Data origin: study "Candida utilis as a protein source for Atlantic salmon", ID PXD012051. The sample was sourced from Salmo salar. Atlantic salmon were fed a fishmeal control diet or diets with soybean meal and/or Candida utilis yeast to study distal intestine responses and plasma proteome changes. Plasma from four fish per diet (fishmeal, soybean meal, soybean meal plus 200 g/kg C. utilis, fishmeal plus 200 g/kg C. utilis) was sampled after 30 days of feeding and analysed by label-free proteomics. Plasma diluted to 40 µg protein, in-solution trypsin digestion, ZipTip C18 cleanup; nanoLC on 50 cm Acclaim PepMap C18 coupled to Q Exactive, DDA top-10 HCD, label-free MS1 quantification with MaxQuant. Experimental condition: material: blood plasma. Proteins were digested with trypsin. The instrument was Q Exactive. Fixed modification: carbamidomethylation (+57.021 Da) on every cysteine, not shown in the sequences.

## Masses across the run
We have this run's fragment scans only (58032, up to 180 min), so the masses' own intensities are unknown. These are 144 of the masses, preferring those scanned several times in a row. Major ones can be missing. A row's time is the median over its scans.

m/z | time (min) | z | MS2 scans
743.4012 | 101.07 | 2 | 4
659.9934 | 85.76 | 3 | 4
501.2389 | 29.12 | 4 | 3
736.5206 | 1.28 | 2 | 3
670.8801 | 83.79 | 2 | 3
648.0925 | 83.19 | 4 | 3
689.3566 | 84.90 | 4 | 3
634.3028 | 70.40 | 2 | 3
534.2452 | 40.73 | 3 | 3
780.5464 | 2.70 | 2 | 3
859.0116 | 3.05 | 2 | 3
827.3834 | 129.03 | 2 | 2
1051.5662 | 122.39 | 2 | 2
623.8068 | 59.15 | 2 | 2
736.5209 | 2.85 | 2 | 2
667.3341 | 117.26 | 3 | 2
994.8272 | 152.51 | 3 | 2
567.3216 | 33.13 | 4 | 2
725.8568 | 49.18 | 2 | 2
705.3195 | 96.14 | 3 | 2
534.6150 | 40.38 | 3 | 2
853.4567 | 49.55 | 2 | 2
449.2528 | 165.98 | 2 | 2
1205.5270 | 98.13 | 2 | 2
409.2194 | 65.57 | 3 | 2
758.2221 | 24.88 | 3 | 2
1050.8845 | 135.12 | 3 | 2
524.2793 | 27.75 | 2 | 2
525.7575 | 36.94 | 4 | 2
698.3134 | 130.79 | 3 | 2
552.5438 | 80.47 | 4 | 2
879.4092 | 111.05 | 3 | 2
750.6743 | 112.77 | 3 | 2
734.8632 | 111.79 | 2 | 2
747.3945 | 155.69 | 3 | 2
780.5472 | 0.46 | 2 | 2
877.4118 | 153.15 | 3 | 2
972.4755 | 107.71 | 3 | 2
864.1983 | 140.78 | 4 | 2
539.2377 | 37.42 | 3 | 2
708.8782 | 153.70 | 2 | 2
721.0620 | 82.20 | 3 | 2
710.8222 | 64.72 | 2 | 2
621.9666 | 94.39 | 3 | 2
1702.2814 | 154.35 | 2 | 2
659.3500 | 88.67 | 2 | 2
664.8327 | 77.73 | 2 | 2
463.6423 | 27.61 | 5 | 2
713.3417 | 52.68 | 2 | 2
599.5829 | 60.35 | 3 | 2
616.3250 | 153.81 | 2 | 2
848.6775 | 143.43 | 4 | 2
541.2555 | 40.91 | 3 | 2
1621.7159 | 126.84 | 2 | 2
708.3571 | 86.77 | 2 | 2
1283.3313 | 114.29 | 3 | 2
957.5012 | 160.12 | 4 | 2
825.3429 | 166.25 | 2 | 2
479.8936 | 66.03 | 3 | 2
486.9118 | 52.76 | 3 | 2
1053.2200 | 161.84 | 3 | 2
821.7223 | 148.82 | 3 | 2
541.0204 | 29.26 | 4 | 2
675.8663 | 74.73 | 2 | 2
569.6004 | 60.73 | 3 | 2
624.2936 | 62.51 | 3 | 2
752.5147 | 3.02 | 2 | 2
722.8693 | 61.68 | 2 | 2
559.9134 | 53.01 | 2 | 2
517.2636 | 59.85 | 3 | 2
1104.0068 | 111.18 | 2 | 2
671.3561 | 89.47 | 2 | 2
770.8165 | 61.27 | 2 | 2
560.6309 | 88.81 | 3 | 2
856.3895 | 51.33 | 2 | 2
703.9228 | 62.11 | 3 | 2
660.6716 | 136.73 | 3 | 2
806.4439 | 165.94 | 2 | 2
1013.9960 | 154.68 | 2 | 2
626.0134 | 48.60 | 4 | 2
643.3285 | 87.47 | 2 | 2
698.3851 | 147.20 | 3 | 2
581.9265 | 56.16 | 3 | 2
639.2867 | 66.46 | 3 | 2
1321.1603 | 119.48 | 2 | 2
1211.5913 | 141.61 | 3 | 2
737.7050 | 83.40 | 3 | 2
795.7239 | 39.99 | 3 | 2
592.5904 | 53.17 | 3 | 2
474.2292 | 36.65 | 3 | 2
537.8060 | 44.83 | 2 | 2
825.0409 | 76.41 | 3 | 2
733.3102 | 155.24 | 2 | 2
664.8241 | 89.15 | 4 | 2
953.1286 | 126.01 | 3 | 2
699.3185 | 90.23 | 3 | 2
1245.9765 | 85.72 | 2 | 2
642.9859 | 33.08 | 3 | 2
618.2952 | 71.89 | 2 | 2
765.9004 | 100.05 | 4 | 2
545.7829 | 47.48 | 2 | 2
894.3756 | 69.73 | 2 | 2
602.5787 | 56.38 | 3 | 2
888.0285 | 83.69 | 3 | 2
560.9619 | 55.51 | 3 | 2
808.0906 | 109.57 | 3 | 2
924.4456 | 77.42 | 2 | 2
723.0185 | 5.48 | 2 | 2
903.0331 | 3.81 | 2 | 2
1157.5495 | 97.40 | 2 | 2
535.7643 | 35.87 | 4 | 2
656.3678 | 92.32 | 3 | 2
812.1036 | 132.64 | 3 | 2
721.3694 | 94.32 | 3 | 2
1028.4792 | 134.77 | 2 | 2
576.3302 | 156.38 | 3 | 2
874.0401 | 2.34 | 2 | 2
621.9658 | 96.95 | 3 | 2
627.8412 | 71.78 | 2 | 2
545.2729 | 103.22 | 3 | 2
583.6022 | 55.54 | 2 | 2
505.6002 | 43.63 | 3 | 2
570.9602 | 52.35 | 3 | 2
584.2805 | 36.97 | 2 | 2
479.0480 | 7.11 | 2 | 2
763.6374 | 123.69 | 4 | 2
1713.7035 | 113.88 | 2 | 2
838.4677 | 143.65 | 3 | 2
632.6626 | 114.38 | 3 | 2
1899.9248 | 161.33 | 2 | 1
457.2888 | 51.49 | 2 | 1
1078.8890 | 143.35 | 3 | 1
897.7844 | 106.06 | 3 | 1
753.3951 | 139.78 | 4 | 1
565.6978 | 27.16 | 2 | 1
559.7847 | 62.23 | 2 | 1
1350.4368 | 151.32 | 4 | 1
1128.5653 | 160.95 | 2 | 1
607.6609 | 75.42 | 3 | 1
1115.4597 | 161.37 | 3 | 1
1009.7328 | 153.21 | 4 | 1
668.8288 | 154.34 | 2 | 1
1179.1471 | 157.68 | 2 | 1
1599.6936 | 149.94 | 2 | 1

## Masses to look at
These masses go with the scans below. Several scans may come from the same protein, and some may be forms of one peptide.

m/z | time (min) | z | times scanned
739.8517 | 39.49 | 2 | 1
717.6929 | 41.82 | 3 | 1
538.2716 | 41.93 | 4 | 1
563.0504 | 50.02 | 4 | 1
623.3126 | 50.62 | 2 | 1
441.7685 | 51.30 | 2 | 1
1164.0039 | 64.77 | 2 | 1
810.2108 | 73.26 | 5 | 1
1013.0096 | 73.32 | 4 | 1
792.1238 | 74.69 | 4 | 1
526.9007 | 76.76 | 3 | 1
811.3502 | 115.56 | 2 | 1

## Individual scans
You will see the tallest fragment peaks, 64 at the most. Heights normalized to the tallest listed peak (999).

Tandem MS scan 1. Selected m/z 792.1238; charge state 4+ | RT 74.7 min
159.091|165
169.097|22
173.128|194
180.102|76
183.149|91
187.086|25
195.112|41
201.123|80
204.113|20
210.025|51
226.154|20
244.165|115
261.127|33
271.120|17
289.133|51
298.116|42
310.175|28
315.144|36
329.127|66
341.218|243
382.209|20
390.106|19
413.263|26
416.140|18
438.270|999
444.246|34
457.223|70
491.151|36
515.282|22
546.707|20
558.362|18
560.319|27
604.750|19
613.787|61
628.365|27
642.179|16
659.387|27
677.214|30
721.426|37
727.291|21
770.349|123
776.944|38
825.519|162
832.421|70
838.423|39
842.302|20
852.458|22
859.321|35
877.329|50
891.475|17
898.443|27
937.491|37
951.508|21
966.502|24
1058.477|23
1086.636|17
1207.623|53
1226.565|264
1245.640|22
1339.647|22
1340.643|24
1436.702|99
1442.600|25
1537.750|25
Rank 1: TVTCNDGEWQTPLPACKPQGVICDPPPK (high)
From: Complement factor H (LOC106595673, A0ABM3CBC1)
Peak labels: 244.165: y2, 341.218: y3, 438.270: y4, 1207.623: y11, 832.421: y15(2+), 937.491: y17(2+), 201.123: b2, 877.329: b8, 226.154: y2-H2O, 859.321: b8-H2O, 173.128: a2, 169.097: int PA, 195.112: int PP, 289.133: int CK, 315.144: int WQ, 329.127: int PAC, 382.209: int PQGV, 390.106: int CND, 416.140: int NDGE, 457.223: int PACK, 491.151: int TCND, 159.091: Imm-W

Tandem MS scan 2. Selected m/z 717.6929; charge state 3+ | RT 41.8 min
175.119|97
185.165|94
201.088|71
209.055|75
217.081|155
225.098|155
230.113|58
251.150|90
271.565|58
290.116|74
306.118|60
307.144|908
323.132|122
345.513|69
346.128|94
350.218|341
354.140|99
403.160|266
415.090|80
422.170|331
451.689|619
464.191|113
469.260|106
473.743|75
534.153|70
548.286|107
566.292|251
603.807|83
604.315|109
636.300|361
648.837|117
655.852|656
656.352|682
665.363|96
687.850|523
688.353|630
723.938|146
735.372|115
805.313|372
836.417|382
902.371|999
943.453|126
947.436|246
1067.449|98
Rank 1: VLHSEVYN[Deamidated]NKQTVTIDCK picked at isotope +2 (high)
From: Complement factor H (LOC106595673, A0ABM3CBC1)
Peak labels: 307.144: y2, 422.170: y3, 636.300: y5, 735.372: y6, 836.417: y7, 603.807: y10(2+), 350.218: b3, 566.292: b5, 665.363: b6, 943.453: b8, 290.116: y2-NH3, 548.286: b5-H2O, 185.165: a2, 354.140: int HSE

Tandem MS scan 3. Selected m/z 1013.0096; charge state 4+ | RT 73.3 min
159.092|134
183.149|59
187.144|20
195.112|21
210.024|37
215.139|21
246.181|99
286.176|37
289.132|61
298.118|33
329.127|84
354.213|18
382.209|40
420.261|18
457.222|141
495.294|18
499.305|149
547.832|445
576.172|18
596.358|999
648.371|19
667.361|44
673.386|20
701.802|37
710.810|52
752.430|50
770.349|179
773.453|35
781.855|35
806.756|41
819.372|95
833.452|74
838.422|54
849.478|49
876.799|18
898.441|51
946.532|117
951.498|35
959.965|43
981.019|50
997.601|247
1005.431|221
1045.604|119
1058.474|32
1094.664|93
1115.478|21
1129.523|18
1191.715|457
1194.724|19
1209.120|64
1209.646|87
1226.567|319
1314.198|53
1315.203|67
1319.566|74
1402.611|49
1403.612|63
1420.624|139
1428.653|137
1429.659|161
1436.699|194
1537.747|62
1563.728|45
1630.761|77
Rank 1: KTVTCNDGEWQTPLPACKPQGVICDPPPKVENAIVK picked at isotope +2 (high)
From: Complement factor H (LOC106595673, A0ABM3CBC1)
Peak labels: 246.181: y2, 673.386: y6, 997.601: y9, 499.305: y9(2+), 1094.664: y10, 547.832: y10(2+), 1191.715: y11, 596.358: y11(2+), 981.019: y18(2+), 1209.120: y22(2+), 1314.198: y24(2+), 819.372: b7, 1005.431: b9, 1319.566: b11, 1420.624: b12, 710.810: b12(2+), 1630.761: b14, 1428.653: b25(2+), 1402.611: b12-H2O, 1403.612: b12-NH3, 701.802: b12-H2O(2+), 195.112: int PP, 289.132: int CK, 329.127: int PAC, 354.213: int KPQ, 382.209: int PQGV, 420.261: int PPPK, 457.222: int PACK, 495.294: int PQGVI, 648.371: int PPPKVE, 667.361: int PLPACK, 159.092: Imm-W

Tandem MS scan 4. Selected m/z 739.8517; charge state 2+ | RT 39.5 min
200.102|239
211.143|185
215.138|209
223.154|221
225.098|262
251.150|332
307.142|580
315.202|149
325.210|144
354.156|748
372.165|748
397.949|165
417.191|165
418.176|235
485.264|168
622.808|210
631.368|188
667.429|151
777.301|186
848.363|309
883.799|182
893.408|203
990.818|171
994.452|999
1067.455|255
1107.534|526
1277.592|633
Rank 1: FSHLTEDTIQCK (high)
From: Complement factor H (LOC106595673, A0ABM3CBC1)
Peak labels: 307.142: y2, 893.408: y7, 994.452: y8, 1107.534: y9, 622.808: y10(2+), 372.165: b3, 417.191: y3-H2O, 418.176: y3-NH3, 354.156: b3-H2O, 215.138: int LT, 223.154: int HL-CO, 225.098: int SH, 251.150: int HL

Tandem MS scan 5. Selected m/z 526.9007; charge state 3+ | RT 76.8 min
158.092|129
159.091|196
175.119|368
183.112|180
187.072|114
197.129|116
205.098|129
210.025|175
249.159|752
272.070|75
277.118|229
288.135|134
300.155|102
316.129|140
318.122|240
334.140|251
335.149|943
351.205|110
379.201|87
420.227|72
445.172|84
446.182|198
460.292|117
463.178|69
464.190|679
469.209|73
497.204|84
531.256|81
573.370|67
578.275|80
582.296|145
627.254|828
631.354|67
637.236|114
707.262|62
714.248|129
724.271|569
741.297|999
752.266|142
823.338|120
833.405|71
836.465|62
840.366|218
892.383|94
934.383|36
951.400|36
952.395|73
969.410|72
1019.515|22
Rank 1: YIEGFEVNYECR (very high)
From: Complement factor H (LOC106595673, A0ABM3CBC1)
Peak labels: 175.119: y1, 335.149: y2, 464.190: y3, 627.254: y4, 741.297: y5, 840.366: y6, 969.410: y7, 158.092: y1-NH3, 318.122: y2-NH3, 446.182: y3-H2O, 724.271: y5-NH3, 823.338: y6-NH3, 951.400: y7-H2O, 249.159: a2, 187.072: int EG, 205.098: int GF, 277.118: int FE, 300.155: int IEG, 316.129: int EGF-H2O, 334.140: int EGF, 463.178: int EGFE

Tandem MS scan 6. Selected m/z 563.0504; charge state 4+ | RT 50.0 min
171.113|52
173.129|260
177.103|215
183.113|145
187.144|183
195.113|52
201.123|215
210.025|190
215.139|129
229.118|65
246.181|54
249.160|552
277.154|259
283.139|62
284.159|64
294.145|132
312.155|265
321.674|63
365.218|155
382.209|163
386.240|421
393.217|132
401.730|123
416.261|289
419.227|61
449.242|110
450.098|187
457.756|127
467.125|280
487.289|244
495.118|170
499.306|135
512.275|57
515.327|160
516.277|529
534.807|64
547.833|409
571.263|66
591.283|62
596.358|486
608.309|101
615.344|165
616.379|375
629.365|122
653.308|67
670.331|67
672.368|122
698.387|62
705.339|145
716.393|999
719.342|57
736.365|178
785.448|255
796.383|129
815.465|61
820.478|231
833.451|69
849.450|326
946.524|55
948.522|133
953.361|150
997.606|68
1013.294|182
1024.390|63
Rank 1: CKPQGVICDPPPKVENAIVK (high)
From: Complement factor H (LOC106595673, A0ABM3CBC1)
Peak labels: 246.181: y2, 997.606: y9, 499.306: y9(2+), 547.833: y10(2+), 596.358: y11(2+), 571.263: b5, 670.331: b6, 653.308: b6-NH3

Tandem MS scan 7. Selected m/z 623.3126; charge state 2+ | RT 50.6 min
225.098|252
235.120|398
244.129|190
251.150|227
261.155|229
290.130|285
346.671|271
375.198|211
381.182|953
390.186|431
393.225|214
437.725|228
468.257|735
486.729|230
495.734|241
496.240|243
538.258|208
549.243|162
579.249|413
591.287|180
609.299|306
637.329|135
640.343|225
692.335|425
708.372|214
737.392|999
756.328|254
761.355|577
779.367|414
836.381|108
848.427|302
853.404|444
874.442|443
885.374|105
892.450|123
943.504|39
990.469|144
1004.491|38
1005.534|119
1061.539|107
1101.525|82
Rank 1: [Carbamyl]-VLHSEVYNNK (high)
From: Complement factor H (LOC106595673, A0ABM3CBC1)
Peak labels: 261.155: y2, 375.198: y3, 538.258: y4, 637.329: y5, 853.404: y7, 990.469: y8, 495.734: y8(2+), 393.225: b3, 609.299: b5, 708.372: b6, 244.129: y2-NH3, 836.381: y7-NH3, 486.729: y8-H2O(2+), 591.287: b5-H2O, 496.240: y8(2+) M+1

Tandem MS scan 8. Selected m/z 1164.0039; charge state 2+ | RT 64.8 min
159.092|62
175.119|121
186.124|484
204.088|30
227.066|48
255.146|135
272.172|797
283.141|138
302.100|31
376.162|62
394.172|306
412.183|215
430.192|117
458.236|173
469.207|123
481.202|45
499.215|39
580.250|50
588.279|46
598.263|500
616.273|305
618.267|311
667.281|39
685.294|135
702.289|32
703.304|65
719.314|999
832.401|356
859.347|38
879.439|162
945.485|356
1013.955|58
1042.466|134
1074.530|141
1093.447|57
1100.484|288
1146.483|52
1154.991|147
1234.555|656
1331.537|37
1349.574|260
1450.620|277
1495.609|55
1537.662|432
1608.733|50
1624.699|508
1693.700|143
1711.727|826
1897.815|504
Rank 1: EDGKWSSSTDCELITCGEPR (very high)
From: Complement factor H (LOC106595673, A0ABM3CBC1)
Peak labels: 175.119: y1, 272.172: y2, 458.236: y4, 618.267: y5, 719.314: y6, 832.401: y7, 945.485: y8, 1074.530: y9, 1234.555: y10, 1349.574: y11, 1450.620: y12, 1537.662: y13, 1624.699: y14, 1711.727: y15, 1897.815: y16, 302.100: b3, 430.192: b4, 616.273: b5, 703.304: b6, 1093.447: b10, 1495.609: b13, 255.146: y2-NH3, 702.289: y6-NH3, 1693.700: y15-H2O, 227.066: b2-H2O, 412.183: b4-H2O, 598.263: b5-H2O, 685.294: b6-H2O, 859.347: b8-H2O, 588.279: a5, 1154.991: parent-H2O(2+), 186.124: int GK, 159.092: Imm-W

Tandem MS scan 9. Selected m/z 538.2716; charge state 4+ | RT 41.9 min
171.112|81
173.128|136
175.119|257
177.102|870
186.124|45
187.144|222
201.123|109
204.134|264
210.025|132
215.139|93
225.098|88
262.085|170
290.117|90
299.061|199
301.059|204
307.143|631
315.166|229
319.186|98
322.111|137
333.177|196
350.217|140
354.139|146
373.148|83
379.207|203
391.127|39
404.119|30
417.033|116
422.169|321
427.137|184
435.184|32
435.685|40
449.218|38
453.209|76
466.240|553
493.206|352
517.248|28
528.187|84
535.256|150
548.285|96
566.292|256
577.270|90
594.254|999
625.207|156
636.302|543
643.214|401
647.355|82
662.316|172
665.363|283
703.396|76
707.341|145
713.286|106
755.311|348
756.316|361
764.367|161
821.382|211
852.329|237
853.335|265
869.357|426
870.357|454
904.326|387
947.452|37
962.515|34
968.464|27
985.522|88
Rank 1: VLHSEVYNN[Deamidated]KQTVTIDCK picked at isotope +1 (very low); VLHSEVYN[Deamidated]NKQTVTIDCK picked at isotope +1 (very low); VLHSEVYNNKQ[Deamidated]TVTIDCK picked at isotope +1 (very low); VLHSEVYNNKQTVTIDCK picked at isotope +2 (very low)
Either deamidation, or the instrument picked a heavier isotope.
From: Complement factor H (LOC106595673, A0ABM3CBC1)
Peak labels, taking the likeliest candidate: 307.143: y2, 422.169: y3, 535.256: y4, 636.302: y5, 350.217: b3, 566.292: b5, 665.363: b6, 290.117: y2-NH3, 517.248: y4-H2O, 947.452: y8-NH3, 548.285: b5-H2O, 647.355: b6-H2O

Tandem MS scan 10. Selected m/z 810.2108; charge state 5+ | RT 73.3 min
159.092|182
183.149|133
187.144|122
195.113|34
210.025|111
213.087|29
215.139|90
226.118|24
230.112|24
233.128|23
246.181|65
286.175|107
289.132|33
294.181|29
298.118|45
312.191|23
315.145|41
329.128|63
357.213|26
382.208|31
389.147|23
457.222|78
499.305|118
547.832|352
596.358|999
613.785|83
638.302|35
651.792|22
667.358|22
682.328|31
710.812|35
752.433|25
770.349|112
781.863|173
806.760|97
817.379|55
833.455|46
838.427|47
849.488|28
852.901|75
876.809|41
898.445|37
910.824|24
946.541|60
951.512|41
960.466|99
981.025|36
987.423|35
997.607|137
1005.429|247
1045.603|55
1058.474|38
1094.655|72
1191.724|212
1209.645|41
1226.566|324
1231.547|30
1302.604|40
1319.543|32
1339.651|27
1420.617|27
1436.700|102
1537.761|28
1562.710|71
Compared with scan 6, this peptide measures about 1797.85 Da heavier. The peaks in common include that scan's y2, y9, y9(2+), y10(2+) and y11(2+).
Rank 1: KTVTCNDGEWQTPLPACKPQGVICDPPPKVENAIVK (low)
From: Complement factor H (LOC106595673, A0ABM3CBC1), if the peptide is right
Peak labels: 246.181: y2, 997.607: y9, 499.305: y9(2+), 1094.655: y10, 547.832: y10(2+), 596.358: y11(2+), 981.025: y18(2+), 1005.429: b9, 1420.617: b12, 710.812: b12(2+), 312.191: b3-NH3, 987.423: b9-H2O, 195.113: int PP, 213.087: int DP, 226.118: int PQ, 230.112: int QT, 289.132: int CK, 315.145: int WQ, 329.128: int PAC, 357.213: int KVE, 382.208: int PQGV, 389.147: int ICD, 457.222: int PACK, 667.358: int PLPACK, 682.328: int PACKPQ, 159.092: Imm-W

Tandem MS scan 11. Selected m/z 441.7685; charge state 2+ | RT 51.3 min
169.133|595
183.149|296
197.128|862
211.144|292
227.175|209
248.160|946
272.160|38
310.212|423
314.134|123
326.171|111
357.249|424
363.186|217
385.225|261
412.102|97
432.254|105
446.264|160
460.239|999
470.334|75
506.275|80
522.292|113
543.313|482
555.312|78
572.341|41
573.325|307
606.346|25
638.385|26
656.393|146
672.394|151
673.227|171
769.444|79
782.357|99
Rank 1: IPVIPN[Deamidated]TK (very high)
From: Complement factor H (LOC106595673, A0ABM3CBC1)
Peak labels: 248.160: y2, 363.186: y3, 460.239: y4, 573.325: y5, 672.394: y6, 769.444: y7, 385.225: y7(2+), 211.144: b2, 310.212: b3, 555.312: y5-H2O, 183.149: a2, 169.133: int PV-CO, 197.128: int PV, 314.134: int PN[Deamidated]T, 326.171: int IPN[Deamidated], 522.292: int PVIPN[Deamidated]

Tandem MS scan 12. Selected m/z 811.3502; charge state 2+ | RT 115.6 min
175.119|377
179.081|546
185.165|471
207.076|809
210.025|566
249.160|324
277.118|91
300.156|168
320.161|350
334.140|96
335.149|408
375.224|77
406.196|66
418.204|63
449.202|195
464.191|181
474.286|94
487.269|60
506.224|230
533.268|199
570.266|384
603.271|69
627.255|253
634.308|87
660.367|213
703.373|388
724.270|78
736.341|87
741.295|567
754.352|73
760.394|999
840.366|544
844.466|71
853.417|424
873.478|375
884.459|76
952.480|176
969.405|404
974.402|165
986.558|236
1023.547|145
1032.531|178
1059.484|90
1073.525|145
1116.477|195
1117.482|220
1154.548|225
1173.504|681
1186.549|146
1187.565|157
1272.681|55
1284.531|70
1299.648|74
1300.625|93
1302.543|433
Against scan 5, this peptide measures about 43.01 Da heavier. Shared peaks include scan 5's y1, y2, y3, y4, y5, y6 and y7.
Rank 1: [Carbamyl]-YIEGFEVNYECR (high)
From: Complement factor H (LOC106595673, A0ABM3CBC1)
Peak labels: 175.119: y1, 335.149: y2, 464.191: y3, 627.255: y4, 741.295: y5, 840.366: y6, 969.405: y7, 1116.477: y8, 1173.504: y9, 1302.543: y10, 207.076: b1, 320.161: b2, 449.202: b3, 506.224: b4, 724.270: y5-NH3, 1284.531: y10-H2O, 179.081: a1, 277.118: int FE, 300.156: int IEG, 334.140: int EGF, 1117.482: y8 M+1

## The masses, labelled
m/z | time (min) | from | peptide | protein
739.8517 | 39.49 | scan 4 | FSHLTEDTIQCK | Complement factor H (A0ABM3CBC1)
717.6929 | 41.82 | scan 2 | VLHSEVYN[Deamidated]NKQTVTIDCK picked at isotope +2 | Complement factor H (A0ABM3CBC1)
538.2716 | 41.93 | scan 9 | VLHSEVYNN[Deamidated]KQTVTIDCK picked at isotope +1 (uncertain) | Complement factor H (A0ABM3CBC1)
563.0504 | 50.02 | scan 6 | CKPQGVICDPPPKVENAIVK | Complement factor H (A0ABM3CBC1)
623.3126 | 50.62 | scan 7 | [Carbamyl]-VLHSEVYNNK | Complement factor H (A0ABM3CBC1)
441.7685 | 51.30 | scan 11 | IPVIPN[Deamidated]TK | Complement factor H (A0ABM3CBC1)
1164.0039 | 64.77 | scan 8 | EDGKWSSSTDCELITCGEPR | Complement factor H (A0ABM3CBC1)
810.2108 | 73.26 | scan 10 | KTVTCNDGEWQTPLPACKPQGVICDPPPKVENAIVK (uncertain) | Complement factor H (A0ABM3CBC1), if the peptide is right
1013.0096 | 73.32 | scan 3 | KTVTCNDGEWQTPLPACKPQGVICDPPPKVENAIVK picked at isotope +2 | Complement factor H (A0ABM3CBC1)
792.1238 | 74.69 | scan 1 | TVTCNDGEWQTPLPACKPQGVICDPPPK | Complement factor H (A0ABM3CBC1)
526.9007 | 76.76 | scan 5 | YIEGFEVNYECR | Complement factor H (A0ABM3CBC1)
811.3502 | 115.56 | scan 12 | [Carbamyl]-YIEGFEVNYECR | Complement factor H (A0ABM3CBC1)

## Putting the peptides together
- Scans 1, 2, 3, 4, 5, 6, 7, 8, 9, 11 and 12: 9 peptides of Complement factor H (LOC106595673, A0ABM3CBC1). These scans cover residues 309-340, 523-530, 532-549, 557-592 and 599-610 of its 825 residues. Scan 10 may belong here too.